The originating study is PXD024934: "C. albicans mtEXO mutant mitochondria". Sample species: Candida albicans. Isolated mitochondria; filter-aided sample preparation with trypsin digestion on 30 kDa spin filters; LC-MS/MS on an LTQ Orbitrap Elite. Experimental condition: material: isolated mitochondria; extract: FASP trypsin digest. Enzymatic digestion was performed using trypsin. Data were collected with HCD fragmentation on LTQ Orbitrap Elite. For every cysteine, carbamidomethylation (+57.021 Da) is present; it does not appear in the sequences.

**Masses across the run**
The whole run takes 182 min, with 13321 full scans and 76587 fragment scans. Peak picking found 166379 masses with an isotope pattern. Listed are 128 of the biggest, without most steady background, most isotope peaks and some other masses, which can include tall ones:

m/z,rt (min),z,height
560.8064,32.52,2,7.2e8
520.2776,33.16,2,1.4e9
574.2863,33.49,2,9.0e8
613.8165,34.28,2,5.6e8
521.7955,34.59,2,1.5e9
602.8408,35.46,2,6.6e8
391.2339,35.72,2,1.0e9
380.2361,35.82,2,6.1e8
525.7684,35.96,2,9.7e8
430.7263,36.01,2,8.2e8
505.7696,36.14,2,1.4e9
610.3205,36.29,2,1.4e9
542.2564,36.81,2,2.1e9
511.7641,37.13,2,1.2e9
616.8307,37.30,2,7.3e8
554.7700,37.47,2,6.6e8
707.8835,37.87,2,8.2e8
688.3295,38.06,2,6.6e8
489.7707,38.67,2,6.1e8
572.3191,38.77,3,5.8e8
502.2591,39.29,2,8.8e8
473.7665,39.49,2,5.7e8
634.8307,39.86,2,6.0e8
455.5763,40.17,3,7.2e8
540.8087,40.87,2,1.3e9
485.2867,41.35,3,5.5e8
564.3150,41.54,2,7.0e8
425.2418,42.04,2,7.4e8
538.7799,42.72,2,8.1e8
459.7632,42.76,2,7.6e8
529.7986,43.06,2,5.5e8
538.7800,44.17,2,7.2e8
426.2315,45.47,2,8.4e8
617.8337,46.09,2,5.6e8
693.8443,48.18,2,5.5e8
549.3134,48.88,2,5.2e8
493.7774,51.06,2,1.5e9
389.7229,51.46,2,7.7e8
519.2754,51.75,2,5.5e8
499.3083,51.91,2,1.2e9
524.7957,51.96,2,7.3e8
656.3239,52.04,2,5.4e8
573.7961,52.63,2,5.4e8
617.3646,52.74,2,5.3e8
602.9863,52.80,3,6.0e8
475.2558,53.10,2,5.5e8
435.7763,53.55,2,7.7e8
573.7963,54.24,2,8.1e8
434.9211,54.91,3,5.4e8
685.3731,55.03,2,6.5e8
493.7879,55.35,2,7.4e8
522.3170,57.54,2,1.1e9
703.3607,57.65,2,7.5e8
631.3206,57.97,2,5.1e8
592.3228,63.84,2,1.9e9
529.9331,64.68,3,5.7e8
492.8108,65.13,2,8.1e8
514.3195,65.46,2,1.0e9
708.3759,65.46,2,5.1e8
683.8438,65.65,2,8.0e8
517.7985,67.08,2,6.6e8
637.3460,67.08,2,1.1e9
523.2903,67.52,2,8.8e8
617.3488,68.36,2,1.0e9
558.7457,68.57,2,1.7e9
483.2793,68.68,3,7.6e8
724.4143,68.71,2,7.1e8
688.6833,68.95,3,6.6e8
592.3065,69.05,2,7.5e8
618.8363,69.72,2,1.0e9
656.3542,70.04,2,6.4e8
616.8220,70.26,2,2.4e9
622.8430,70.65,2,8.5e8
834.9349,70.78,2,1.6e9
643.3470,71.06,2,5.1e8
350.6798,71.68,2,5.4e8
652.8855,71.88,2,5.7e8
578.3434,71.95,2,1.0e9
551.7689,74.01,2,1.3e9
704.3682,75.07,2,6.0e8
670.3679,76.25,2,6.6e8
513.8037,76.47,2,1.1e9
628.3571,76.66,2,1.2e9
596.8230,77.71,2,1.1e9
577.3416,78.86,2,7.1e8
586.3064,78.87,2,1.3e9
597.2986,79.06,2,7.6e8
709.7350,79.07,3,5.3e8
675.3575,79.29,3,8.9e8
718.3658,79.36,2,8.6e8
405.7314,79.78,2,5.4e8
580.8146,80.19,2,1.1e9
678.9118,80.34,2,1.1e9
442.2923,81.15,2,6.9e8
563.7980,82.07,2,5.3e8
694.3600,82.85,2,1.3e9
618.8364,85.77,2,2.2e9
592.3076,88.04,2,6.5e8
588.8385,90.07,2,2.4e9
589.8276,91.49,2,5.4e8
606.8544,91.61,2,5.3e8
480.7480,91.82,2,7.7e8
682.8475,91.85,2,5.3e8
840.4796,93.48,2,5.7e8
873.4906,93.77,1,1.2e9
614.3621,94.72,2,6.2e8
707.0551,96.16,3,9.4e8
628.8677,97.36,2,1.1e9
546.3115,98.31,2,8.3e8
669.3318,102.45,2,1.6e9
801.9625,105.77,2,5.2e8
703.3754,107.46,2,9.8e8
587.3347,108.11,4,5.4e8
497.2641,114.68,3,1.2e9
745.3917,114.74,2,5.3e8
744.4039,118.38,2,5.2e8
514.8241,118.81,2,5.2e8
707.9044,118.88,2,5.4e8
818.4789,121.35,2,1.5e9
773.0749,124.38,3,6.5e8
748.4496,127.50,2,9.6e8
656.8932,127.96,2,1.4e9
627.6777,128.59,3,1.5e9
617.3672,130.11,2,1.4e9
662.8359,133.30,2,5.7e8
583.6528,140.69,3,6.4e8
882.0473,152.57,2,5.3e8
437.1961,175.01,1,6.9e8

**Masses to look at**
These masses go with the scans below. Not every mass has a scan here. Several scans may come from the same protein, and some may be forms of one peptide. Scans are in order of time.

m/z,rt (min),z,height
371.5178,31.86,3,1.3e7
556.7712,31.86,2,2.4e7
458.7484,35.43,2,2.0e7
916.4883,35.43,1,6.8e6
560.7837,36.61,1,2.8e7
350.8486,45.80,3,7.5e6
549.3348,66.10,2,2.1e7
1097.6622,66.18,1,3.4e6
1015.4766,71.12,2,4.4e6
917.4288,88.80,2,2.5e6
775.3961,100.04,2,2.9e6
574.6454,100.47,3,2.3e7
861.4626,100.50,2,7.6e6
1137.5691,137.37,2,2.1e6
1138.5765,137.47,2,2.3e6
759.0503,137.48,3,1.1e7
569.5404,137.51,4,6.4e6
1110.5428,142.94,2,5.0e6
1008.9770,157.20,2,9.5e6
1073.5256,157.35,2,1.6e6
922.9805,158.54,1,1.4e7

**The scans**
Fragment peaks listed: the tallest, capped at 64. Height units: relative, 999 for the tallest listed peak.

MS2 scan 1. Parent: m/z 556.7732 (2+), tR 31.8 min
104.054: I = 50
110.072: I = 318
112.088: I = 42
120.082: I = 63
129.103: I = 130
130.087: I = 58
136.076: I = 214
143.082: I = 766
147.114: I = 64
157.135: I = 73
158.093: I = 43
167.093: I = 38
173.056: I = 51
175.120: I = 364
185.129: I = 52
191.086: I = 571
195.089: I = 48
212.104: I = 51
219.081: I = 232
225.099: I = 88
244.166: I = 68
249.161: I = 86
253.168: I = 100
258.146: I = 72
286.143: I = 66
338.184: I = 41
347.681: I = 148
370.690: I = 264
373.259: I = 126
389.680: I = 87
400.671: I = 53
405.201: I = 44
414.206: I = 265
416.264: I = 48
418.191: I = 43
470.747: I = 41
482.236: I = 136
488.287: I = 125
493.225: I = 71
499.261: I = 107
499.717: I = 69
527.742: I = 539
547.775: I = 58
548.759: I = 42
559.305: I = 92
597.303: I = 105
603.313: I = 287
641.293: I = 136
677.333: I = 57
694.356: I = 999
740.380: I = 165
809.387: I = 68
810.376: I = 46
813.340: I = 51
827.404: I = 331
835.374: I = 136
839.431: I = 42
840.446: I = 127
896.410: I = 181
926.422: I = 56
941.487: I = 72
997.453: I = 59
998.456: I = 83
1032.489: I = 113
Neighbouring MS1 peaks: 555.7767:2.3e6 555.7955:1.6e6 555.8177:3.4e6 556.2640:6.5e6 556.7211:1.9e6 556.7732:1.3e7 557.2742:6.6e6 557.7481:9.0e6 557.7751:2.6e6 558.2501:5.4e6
Candidate peptides:
* DGLSHDDVVR [99%]
Source protein: Hmx1p (HMX1, Q5AB97)
Assignments: 110.07: H immonium, 112.09: R-NH3 immonium, 158.09: y1-NH3, 173.06: b2, 175.12: y1, 258.15: a3, 286.14: b3, 338.18: LSH internal, 370.69: y6^2+, 373.26: y3, 405.20: y7-H2O^2+, 414.21: y7^2+, 470.75: y8^2+, 488.29: y4, 499.26: y9^2+, 547.78: parent-H2O^2+, 603.31: y5, 740.38: y6, 809.39: y7-H2O, 810.38: y7-NH3, 827.40: y7

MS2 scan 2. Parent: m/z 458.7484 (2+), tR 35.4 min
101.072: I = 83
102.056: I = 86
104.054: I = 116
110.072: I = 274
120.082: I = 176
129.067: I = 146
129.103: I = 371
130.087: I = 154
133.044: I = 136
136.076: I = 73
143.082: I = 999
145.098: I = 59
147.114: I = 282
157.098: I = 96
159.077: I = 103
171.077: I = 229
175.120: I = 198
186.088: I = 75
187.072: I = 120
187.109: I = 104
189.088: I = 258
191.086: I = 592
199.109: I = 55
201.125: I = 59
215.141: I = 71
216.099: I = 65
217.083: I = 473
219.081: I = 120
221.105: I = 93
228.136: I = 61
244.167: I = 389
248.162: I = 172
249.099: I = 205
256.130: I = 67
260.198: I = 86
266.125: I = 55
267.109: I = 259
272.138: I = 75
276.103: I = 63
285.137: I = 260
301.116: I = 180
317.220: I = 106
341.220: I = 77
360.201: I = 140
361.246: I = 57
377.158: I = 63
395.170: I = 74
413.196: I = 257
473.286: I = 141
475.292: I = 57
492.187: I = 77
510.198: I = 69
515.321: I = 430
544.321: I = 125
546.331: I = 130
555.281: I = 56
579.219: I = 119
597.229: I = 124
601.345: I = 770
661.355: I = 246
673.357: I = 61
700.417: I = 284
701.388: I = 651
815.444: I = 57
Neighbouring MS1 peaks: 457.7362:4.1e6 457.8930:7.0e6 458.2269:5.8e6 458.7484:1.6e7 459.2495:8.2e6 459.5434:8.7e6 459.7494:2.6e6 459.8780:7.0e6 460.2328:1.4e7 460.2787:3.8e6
Candidate peptides:
* TDVGALANR [99%]
Source protein: Hmx1p (HMX1, Q5AB97)
Assignments: 175.12: y1, 189.09: a2, 217.08: b2, 228.14: VGA internal, 272.14: y2-NH3, 341.22: VGAL internal, 360.20: y3, 473.29: y4, 544.32: y5, 601.35: y6, 700.42: y7, 815.44: y8
Probable second peptide in the scan: EHQDSIDANLTK/3 at m/z 457.56, with 147.11: y1, 248.16: y2, 267.11: b2, 361.25: y3, 395.17: b3, 475.29: y4, 510.20: b4, 546.33: y5, 597.23: b5, 661.36: y6

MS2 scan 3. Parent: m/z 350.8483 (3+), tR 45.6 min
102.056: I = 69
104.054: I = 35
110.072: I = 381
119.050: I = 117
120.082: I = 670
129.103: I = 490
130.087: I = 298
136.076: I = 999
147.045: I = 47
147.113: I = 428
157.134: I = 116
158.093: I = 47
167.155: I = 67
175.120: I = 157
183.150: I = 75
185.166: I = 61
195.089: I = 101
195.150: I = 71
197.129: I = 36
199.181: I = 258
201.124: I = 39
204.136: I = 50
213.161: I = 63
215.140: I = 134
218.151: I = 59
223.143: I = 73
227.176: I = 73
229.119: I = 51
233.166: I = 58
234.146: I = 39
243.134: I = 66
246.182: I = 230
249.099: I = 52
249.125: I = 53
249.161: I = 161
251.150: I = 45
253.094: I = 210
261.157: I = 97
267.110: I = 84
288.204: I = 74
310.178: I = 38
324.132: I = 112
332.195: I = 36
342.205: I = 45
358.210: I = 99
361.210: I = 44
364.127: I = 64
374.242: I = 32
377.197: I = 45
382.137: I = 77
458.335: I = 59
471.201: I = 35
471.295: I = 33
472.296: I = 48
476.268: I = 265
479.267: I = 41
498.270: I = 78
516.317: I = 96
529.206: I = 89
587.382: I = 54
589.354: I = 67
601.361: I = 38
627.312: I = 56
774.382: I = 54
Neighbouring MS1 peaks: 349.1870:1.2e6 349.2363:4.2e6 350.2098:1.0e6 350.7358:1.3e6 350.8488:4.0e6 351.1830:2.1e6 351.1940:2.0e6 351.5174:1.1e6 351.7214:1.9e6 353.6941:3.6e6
Candidate peptides:
* YIFEHDVK [99%]
Source protein: Hmx1p (HMX1, Q5AB97)
Assignments: 102.06: E immonium, 110.07: H immonium, 120.08: F immonium, 129.10: y1-H2O, 130.09: y1-NH3, 136.08: Y immonium, 147.11: y1, 246.18: y2, 249.10: EH-H2O internal, 249.16: a2, 253.09: HD internal, 267.11: EH internal, 361.21: y3, 364.13: EHD-H2O internal, 382.14: EHD internal, 498.27: y4, 529.21: FEHD internal, 627.31: y5, 774.38: y6

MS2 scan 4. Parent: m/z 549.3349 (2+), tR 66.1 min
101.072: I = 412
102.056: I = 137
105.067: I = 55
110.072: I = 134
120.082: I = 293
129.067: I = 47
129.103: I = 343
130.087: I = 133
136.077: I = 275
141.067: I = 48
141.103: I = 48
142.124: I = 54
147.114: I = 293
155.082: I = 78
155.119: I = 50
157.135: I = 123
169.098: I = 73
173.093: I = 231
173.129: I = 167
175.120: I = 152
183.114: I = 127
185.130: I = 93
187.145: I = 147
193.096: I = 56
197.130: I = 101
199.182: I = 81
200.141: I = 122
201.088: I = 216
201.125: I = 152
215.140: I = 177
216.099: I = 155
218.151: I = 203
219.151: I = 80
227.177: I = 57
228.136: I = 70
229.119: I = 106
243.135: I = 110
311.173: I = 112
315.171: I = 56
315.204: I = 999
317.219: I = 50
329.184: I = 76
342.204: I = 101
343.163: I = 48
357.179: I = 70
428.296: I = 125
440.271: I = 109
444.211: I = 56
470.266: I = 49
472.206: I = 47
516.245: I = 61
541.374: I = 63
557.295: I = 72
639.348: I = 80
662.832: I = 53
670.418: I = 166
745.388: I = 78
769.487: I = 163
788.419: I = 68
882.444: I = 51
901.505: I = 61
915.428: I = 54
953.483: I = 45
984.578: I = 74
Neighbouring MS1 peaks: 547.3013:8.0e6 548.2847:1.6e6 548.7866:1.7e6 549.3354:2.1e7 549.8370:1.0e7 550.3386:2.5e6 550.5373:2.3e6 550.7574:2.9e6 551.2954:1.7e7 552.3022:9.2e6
Candidate peptides:
* LSQVEIIPAK [99%]
Source protein: Hmx1p (HMX1, Q5AB97)
Assignments: 101.07: Q immonium, 102.06: E immonium, 129.10: y1-H2O, 130.09: y1-NH3, 147.11: y1, 173.13: a2, 183.11: b2-H2O, 200.14: y2-H2O, 201.13: b2, 218.15: y2, 311.17: b3-H2O, 315.17: SQV internal, 315.20: y3, 329.18: b3, 342.20: VEI internal, 357.18: QVE internal, 440.27: y8-H2O^2+, 444.21: SQVE internal, 470.27: QVEI internal, 541.37: y5, 557.30: b5, 670.42: y6, 769.49: y7, 984.58: y9

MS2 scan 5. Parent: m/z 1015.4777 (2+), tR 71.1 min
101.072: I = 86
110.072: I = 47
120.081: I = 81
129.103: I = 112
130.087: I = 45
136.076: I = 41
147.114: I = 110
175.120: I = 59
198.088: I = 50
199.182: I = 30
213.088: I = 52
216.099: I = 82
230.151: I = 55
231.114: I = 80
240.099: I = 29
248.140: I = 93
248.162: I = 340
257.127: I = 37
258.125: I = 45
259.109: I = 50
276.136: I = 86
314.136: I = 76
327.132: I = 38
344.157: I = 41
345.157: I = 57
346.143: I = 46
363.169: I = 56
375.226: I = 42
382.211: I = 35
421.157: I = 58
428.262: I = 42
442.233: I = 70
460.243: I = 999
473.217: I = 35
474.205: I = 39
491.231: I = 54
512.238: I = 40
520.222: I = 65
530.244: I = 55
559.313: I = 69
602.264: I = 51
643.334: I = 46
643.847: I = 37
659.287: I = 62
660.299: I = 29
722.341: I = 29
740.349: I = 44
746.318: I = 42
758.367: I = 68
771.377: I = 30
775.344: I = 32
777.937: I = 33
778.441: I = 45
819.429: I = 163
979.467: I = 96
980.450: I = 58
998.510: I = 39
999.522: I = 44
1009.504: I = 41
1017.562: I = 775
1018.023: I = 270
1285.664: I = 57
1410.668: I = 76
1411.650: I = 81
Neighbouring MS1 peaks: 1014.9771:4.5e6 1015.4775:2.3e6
Candidate peptides:
* QFSQQGSSSICPYVPDTK picked at isotope +1 [99%]
Source protein: Lysophospholipase (PLB4.5, A0A1D8PGF0)
Assignments: 101.07: a1, 120.08: F immonium, 129.10: y1-H2O, 130.09: y1-NH3, 136.08: Y immonium, 147.11: y1, 198.09: SQ-H2O internal, 213.09: PD internal, 216.10: SQ internal, 230.15: y2-H2O, 248.14: a2, 248.16: y2, 257.13: QQ internal, 258.13: b2-H2O, 259.11: b2-NH3, 276.14: b2, 314.14: PDT internal, 344.16: SQQ internal, 345.16: b3-H2O, 346.14: b3-NH3, 363.17: b3, 421.16: CPY internal, 442.23: y4-H2O, 460.24: y4, 473.22: b4-H2O, 474.21: b4-NH3, 491.23: b4, 520.22: CPYV internal, 559.31: y5, 602.26: b5-NH3, 659.29: b6-NH3, 746.32: b7-NH3, 819.43: y7, 979.47: y8, 1410.67: y13

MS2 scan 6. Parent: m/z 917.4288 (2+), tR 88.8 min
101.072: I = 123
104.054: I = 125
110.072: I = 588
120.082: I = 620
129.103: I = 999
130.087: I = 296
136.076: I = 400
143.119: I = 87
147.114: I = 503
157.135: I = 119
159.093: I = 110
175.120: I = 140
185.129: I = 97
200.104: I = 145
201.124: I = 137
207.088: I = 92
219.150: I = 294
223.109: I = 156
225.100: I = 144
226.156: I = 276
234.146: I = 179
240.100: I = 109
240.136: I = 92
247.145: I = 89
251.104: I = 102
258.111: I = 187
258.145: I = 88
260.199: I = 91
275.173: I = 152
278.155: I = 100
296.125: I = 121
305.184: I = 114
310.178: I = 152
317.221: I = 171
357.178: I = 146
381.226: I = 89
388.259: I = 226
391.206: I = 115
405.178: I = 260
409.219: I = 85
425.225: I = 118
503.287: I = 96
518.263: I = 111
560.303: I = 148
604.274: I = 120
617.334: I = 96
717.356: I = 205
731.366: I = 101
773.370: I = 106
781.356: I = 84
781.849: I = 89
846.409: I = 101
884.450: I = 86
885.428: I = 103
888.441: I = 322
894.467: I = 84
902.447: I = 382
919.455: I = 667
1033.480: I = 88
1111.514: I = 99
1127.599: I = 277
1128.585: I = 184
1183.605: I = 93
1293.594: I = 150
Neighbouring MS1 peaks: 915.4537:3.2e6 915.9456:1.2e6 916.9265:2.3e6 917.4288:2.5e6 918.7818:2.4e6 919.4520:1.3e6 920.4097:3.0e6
Candidate peptides:
* ALSHMNFWDNNADGIK picked at isotope +1 [98%]
Source protein: Lysophospholipase (PLB4.5, A0A1D8PGF0)
Assignments: 104.05: M immonium, 110.07: H immonium, 120.08: F immonium, 129.10: y1-H2O, 130.09: y1-NH3, 147.11: y1, 157.14: a2, 159.09: W immonium, 185.13: b2, 260.20: y2, 317.22: y3, 357.18: ADGI internal, 381.23: a4, 391.21: b4-H2O, 409.22: b4, 503.29: y5, 617.33: y6, 731.37: y7, 781.36: y13^2+, 846.41: y8, 1293.59: y11

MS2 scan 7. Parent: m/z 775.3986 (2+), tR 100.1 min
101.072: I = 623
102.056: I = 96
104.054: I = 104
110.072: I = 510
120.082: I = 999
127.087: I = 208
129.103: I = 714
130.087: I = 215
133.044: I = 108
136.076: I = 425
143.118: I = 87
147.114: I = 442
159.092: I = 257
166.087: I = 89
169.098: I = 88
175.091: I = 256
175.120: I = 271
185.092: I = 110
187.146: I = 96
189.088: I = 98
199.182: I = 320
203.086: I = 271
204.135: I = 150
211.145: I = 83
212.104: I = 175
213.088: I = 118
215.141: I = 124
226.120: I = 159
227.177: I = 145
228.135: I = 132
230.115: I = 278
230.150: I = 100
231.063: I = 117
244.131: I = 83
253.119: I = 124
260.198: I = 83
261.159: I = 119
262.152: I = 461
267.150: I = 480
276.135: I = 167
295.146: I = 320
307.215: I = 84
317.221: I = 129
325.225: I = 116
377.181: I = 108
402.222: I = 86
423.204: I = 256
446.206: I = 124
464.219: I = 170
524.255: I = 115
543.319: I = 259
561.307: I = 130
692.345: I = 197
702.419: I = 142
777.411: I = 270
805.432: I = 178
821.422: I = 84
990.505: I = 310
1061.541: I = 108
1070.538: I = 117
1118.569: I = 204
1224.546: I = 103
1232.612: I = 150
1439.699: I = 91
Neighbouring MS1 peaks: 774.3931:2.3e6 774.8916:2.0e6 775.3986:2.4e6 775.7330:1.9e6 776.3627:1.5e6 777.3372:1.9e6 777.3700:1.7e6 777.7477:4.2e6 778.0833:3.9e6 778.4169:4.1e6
Candidate peptides:
* AMLNGAGQLMALDSR picked at isotope +2 [99%]
Source protein: Lysophospholipase (PLB4.5, A0A1D8PGF0)
Assignments: 101.07: Q immonium, 104.05: M immonium, 175.09: a2, 175.12: y1, 203.09: b2, 262.15: y2, 377.18: y3, 561.31: y5, 692.35: y6, 805.43: y7, 990.51: y9, 1061.54: y10, 1118.57: y11, 1232.61: y12

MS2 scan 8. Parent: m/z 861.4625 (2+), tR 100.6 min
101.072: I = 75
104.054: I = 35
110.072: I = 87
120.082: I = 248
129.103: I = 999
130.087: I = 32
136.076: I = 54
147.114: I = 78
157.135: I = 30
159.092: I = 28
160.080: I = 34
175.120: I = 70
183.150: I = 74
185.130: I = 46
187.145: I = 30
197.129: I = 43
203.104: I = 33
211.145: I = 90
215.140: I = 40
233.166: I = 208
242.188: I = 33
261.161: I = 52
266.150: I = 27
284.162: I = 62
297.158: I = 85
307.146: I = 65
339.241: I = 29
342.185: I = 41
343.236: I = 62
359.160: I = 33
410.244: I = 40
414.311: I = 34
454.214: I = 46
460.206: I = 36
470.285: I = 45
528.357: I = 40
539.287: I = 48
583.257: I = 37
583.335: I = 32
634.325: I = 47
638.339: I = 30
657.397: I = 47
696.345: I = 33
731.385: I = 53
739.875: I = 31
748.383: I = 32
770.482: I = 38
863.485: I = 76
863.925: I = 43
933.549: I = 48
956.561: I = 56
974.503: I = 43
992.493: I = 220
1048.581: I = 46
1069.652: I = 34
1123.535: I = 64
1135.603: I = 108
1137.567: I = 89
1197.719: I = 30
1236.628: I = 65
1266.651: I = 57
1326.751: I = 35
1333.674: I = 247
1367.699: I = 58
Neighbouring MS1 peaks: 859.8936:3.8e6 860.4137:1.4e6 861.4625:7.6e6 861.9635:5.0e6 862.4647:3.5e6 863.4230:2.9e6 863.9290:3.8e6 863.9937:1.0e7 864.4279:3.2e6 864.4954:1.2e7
Candidate peptides:
* FIKPIMPAQIEFCK [99%]
Source protein: Hmx1p (HMX1, Q5AB97)
Assignments: 101.07: Q immonium, 104.05: M immonium, 120.08: F immonium, 129.10: y1-H2O, 130.09: y1-NH3, 147.11: y1, 233.17: a2, 261.16: b2, 297.16: PAQ internal, 307.15: y2, 339.24: IKP internal, 342.19: PIM internal, 410.24: PAQI internal, 454.21: y3, 470.29: KPIM internal, 539.29: PAQIE internal, 583.26: y4, 638.34: PIMPAQ internal, 696.35: y5, 731.39: y12^2+, 992.49: y8, 1123.54: y9, 1236.63: y10, 1333.67: y11

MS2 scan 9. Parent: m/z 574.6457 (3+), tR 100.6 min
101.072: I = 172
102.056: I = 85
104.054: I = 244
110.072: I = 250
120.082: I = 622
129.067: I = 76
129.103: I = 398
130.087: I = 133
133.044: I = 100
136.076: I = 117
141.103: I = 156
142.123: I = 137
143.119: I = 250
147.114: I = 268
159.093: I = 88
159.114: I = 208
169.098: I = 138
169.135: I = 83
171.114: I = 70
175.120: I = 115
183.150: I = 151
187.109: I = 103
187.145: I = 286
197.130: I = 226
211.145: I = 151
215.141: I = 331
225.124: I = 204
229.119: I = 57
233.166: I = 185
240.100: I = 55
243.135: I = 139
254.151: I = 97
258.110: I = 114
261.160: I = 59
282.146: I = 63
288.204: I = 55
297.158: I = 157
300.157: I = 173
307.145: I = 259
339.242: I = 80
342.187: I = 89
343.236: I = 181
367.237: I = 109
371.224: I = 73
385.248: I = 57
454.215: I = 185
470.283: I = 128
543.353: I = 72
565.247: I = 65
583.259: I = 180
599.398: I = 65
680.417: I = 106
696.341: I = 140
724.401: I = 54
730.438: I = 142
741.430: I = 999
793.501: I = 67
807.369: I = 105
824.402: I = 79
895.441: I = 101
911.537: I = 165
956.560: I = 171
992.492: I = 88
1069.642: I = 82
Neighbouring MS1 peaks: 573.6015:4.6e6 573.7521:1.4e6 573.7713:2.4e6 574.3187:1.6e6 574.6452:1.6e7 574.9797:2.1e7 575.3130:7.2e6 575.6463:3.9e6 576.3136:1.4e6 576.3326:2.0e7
The same neutral mass as scan 8, in a different charge state and at about the same time. Recurring here: that scan's b2, y1, y2, y3, y4, y5 and y8.
Candidate peptides:
* FIKPIMPAQIEFCK [99%]
Source protein: Hmx1p (HMX1, Q5AB97)
Assignments: 101.07: Q immonium, 102.06: E immonium, 104.05: M immonium, 120.08: F immonium, 129.10: y1-H2O, 130.09: y1-NH3, 133.04: C(cam) immonium, 147.11: y1, 233.17: a2, 261.16: b2, 297.16: PAQ internal, 307.15: y2, 339.24: IKP internal, 342.19: PIM internal, 454.22: y3, 470.28: KPIM internal, 565.25: y4-H2O, 583.26: y4, 599.40: b5, 696.34: y5, 730.44: b6, 807.37: y6-NH3, 824.40: y6, 895.44: y7, 992.49: y8

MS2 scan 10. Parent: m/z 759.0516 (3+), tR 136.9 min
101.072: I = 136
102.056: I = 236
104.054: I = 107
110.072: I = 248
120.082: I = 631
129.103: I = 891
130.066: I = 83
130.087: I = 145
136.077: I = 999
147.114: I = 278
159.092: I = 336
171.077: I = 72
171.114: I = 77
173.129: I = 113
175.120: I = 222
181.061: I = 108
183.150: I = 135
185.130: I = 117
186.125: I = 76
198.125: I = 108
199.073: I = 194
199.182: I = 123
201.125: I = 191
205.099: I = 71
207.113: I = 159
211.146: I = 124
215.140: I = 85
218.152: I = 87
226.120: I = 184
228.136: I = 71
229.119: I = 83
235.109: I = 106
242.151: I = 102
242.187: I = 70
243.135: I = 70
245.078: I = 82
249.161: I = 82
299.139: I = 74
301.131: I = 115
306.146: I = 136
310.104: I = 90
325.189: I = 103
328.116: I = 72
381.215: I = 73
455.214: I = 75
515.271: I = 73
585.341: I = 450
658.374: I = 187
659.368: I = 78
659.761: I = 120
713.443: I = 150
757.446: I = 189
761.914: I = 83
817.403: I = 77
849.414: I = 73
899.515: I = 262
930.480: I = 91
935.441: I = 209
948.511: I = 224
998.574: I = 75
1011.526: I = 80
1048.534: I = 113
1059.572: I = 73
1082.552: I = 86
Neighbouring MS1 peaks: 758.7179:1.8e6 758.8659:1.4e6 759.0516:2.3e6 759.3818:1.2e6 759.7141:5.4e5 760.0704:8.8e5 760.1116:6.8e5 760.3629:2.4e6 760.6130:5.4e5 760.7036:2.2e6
Candidate peptides:
* KDEWSEMLEQVWKPEIAR picked at isotope +1 [90%]
Source protein: Hmx1p (HMX1, Q5AB97)
Assignments: 101.07: Q immonium, 102.06: E immonium, 104.05: M immonium, 159.09: W immonium, 175.12: y1, 226.12: b2-H2O, 585.34: y5, 713.44: y6, 899.52: y7, 998.57: y8

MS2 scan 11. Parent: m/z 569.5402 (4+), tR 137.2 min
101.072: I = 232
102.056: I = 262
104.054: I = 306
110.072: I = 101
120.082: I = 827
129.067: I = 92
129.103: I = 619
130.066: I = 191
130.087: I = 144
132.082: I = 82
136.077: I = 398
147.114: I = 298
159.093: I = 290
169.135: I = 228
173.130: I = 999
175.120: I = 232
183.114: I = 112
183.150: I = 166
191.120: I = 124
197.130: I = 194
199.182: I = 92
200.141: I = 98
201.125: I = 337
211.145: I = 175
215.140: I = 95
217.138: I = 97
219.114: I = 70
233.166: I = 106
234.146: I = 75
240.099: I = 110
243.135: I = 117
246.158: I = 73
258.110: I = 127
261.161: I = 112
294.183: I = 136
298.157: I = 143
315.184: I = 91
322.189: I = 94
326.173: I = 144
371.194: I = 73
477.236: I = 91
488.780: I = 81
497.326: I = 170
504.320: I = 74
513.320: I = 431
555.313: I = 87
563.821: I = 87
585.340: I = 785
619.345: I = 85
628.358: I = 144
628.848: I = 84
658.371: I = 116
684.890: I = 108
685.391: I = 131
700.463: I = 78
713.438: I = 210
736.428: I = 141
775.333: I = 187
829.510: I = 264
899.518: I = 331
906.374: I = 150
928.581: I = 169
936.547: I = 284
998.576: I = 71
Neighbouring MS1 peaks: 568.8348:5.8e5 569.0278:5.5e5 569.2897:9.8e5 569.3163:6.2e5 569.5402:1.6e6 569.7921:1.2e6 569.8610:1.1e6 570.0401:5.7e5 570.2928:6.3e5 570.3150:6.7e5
Candidate peptides:
* KDEWSEMLEQVWKPEIAR picked at isotope +1 [99%]
Source protein: Hmx1p (HMX1, Q5AB97)
Assignments: 101.07: Q immonium, 102.06: E immonium, 104.05: M immonium, 159.09: W immonium, 175.12: y1, 246.16: y2, 371.19: LEQ internal, 555.31: y9-NH3^2+, 563.82: y9^2+, 585.34: y5, 619.35: y10-H2O^2+, 684.89: y11^2+, 685.39: y11^2+ isotope, 713.44: y6, 775.33: b6, 899.52: y7, 906.37: b7

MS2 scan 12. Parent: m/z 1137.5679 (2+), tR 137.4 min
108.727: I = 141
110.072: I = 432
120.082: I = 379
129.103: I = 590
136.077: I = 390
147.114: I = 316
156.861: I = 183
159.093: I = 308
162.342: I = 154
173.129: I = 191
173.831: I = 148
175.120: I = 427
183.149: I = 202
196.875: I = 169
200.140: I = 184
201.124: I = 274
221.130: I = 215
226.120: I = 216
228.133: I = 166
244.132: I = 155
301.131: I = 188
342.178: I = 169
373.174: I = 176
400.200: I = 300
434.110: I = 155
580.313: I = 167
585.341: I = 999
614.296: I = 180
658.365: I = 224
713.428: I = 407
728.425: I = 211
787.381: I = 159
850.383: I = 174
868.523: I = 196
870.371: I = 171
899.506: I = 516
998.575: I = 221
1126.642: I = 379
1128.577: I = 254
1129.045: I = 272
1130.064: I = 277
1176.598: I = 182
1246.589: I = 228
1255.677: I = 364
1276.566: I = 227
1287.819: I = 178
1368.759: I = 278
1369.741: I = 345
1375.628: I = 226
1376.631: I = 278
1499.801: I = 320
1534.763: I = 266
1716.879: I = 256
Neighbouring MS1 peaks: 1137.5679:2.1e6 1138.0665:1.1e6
Candidate peptides:
* KDEWSEMLEQVWKPEIAR [99%]
Source protein: Hmx1p (HMX1, Q5AB97)
Assignments: 159.09: W immonium, 175.12: y1, 200.14: QV-CO internal, 226.12: b2-H2O, 228.13: QV internal, 244.13: b2, 373.17: b3, 585.34: y5, 713.43: y6, 899.51: y7, 998.58: y8, 1126.64: y9, 1128.58: parent-H2O^2+, 1129.05: parent-NH3^2+, 1255.68: y10, 1276.57: b10, 1368.76: y11, 1375.63: b11, 1376.63: b11 isotope, 1499.80: y12

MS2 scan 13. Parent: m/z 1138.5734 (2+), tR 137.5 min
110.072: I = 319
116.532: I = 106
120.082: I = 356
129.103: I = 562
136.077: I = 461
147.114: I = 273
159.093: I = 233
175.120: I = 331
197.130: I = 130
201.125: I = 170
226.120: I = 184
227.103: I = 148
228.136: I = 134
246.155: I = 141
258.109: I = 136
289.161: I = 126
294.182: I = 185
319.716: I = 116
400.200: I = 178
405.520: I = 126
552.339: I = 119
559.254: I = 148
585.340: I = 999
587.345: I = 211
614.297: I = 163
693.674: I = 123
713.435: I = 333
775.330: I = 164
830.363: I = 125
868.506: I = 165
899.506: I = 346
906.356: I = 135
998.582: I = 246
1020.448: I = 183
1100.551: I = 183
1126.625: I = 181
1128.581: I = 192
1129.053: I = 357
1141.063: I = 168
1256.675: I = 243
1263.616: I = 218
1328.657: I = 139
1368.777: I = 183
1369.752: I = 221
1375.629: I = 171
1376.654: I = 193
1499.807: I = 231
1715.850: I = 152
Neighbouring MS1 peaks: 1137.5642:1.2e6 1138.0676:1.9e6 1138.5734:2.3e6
Candidate peptides:
* KDEWSEMLEQVWKPEIAR picked at isotope +2 [99%]
Source protein: Hmx1p (HMX1, Q5AB97)
Assignments: 159.09: W immonium, 175.12: y1, 226.12: b2-H2O, 227.10: b2-NH3, 228.14: QV internal, 246.16: y2, 258.11: EQ internal, 559.25: b4, 585.34: y5, 713.44: y6, 775.33: b6, 899.51: y7, 906.36: b7, 998.58: y8, 1126.63: y9, 1128.58: parent-H2O^2+, 1129.05: parent-NH3^2+, 1368.78: y11, 1375.63: b11, 1499.81: y12

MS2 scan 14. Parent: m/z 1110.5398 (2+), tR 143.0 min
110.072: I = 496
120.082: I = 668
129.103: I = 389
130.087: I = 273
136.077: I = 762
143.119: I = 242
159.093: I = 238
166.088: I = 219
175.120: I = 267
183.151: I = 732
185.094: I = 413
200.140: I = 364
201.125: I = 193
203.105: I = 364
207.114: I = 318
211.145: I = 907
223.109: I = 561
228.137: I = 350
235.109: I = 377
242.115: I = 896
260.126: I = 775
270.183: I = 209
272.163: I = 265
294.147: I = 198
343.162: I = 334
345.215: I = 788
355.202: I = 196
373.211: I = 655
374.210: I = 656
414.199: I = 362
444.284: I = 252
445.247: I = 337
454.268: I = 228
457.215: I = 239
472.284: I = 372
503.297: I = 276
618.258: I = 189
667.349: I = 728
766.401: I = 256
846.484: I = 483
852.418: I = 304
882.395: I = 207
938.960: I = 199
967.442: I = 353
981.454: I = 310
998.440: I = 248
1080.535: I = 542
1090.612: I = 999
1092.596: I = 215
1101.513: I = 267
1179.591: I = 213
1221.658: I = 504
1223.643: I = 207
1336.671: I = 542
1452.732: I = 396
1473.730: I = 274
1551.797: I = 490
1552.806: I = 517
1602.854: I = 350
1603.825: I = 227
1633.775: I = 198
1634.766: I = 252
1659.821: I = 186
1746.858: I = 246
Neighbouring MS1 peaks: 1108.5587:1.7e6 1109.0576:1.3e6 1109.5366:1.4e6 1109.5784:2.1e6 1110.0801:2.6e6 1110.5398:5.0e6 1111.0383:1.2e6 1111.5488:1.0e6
Candidate peptides:
* NIDAFANHDMPFPFVTGLGR picked at isotope +1 [85%]
Source protein: Lysophospholipase (PLB4.5, A0A1D8PGF0)
Assignments: 110.07: H immonium, 120.08: F immonium, 175.12: y1, 200.14: a2, 228.14: b2, 272.16: TGL internal, 343.16: b3, 414.20: b4, 445.25: PFVT internal, 503.30: y5, 846.48: y8, 938.96: y17^2+, 998.44: b9, 1090.61: y10, 1101.51: parent-NH3^2+, 1221.66: y11, 1336.67: y12, 1473.73: y13

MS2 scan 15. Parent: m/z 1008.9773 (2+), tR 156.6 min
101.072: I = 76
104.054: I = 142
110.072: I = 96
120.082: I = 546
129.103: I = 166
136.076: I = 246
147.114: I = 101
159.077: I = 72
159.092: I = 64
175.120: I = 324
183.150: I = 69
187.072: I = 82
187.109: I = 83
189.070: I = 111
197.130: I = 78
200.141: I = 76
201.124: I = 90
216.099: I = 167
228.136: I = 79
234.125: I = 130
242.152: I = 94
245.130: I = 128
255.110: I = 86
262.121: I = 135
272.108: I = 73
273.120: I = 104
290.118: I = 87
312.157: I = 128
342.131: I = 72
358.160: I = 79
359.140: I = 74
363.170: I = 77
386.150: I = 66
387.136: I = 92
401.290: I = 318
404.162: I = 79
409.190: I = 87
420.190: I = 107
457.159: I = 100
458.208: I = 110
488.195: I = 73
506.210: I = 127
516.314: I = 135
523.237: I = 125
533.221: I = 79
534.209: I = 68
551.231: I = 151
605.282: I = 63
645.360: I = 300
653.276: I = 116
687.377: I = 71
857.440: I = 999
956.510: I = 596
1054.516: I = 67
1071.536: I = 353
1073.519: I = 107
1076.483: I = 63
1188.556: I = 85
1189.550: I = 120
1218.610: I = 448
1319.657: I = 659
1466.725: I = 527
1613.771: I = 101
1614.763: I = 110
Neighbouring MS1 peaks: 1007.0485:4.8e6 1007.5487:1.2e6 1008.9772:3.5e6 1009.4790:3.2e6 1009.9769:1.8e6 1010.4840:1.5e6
Candidate peptides:
* MGTNFFTFDVPDEDLLR [99%]
Source protein: Hmx1p (HMX1, Q5AB97)
Assignments: 104.05: M immonium, 120.08: F immonium, 159.08: GT internal, 175.12: y1, 189.07: b2, 197.13: VP internal, 216.10: TN internal, 255.11: GTN-H2O internal, 262.12: a3, 272.11: b3-H2O, 273.12: GTN internal, 290.12: b3, 312.16: DVP internal, 342.13: PDE internal, 358.16: EDL internal, 363.17: TNF internal, 386.15: b4-H2O, 387.14: b4-NH3, 401.29: y3, 404.16: b4, 409.19: NFF internal, 420.19: GTNF internal, 457.16: PDED internal, 516.31: y4, 523.24: a5, 533.22: b5-H2O, 534.21: b5-NH3, 551.23: b5, 645.36: y5, 857.44: y7, 956.51: y8, 1054.52: y9-NH3, 1071.54: y9, 1218.61: y10, 1319.66: y11, 1466.73: y12

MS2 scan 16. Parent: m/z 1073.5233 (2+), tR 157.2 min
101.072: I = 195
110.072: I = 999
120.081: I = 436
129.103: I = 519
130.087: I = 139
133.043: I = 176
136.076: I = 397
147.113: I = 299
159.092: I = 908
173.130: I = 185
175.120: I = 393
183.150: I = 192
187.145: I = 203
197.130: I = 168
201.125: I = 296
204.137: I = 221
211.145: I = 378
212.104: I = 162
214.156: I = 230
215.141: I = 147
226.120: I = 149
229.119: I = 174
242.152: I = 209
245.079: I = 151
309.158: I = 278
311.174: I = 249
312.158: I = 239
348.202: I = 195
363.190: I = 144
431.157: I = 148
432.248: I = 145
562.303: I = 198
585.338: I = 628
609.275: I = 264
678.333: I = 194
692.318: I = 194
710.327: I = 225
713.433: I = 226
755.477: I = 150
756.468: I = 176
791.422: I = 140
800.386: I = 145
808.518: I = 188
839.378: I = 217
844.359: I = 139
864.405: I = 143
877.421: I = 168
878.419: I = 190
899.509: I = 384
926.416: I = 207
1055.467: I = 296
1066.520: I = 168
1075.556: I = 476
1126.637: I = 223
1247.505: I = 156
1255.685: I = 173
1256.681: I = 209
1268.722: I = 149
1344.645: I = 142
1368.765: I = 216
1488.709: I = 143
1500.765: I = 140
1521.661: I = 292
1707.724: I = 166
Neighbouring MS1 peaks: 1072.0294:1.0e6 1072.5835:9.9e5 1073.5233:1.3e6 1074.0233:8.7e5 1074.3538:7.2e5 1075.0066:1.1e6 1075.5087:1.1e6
Against scan 12, this peptide measures about 128.09 Da lighter. Recurring here: that scan's y1, y5, y6, y7, y9, y10 and y11. Moved by the same mass: scan 12's b3 to 245.08 (b2 here).
Candidate peptides:
* DEWSEMLEQVWKPEIAR [99%]
Source protein: Hmx1p (HMX1, Q5AB97)
Assignments: 101.07: Q immonium, 159.09: W immonium, 175.12: y1, 245.08: b2, 431.16: b3, 585.34: y5, 713.43: y6, 899.51: y7, 1126.64: y9, 1255.69: y10, 1256.68: y10 isotope, 1368.77: y11

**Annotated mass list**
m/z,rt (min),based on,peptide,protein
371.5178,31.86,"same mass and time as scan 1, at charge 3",DGLSHDDVVR,HMX1
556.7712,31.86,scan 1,DGLSHDDVVR,HMX1
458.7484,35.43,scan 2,TDVGALANR,HMX1
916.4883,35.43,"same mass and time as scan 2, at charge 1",TDVGALANR,HMX1
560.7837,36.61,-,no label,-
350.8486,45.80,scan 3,YIFEHDVK,HMX1
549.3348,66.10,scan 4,LSQVEIIPAK,HMX1
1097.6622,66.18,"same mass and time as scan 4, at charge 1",LSQVEIIPAK,HMX1
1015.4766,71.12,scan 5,QFSQQGSSSICPYVPDTK picked at isotope +1,PLB4.5
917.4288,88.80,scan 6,ALSHMNFWDNNADGIK picked at isotope +1,PLB4.5
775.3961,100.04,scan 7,AMLNGAGQLMALDSR picked at isotope +2,PLB4.5
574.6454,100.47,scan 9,FIKPIMPAQIEFCK,HMX1
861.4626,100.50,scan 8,FIKPIMPAQIEFCK,HMX1
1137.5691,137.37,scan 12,KDEWSEMLEQVWKPEIAR,HMX1
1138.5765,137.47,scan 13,KDEWSEMLEQVWKPEIAR picked at isotope +2,HMX1
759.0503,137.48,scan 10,KDEWSEMLEQVWKPEIAR picked at isotope +1,HMX1
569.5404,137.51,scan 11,KDEWSEMLEQVWKPEIAR picked at isotope +1,HMX1
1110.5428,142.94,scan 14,NIDAFANHDMPFPFVTGLGR picked at isotope +1,PLB4.5
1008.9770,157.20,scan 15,MGTNFFTFDVPDEDLLR,HMX1
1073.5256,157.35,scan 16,DEWSEMLEQVWKPEIAR,HMX1
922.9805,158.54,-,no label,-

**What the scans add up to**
- Scans 1, 2, 3, 4, 8, 9, 10, 11, 12, 13, 15 and 16: 8 peptides of Hmx1p (HMX1, Q5AB97). These scans cover residues 12-30, 85-102, 121-134, 180-206 and 235-242 of its 291 residues.
- Scans 5, 6, 7 and 14: 4 peptides of Lysophospholipase (PLB4.5, A0A1D8PGF0). These scans cover residues 116-130, 217-232, 278-297 and 480-497 of its 702 residues.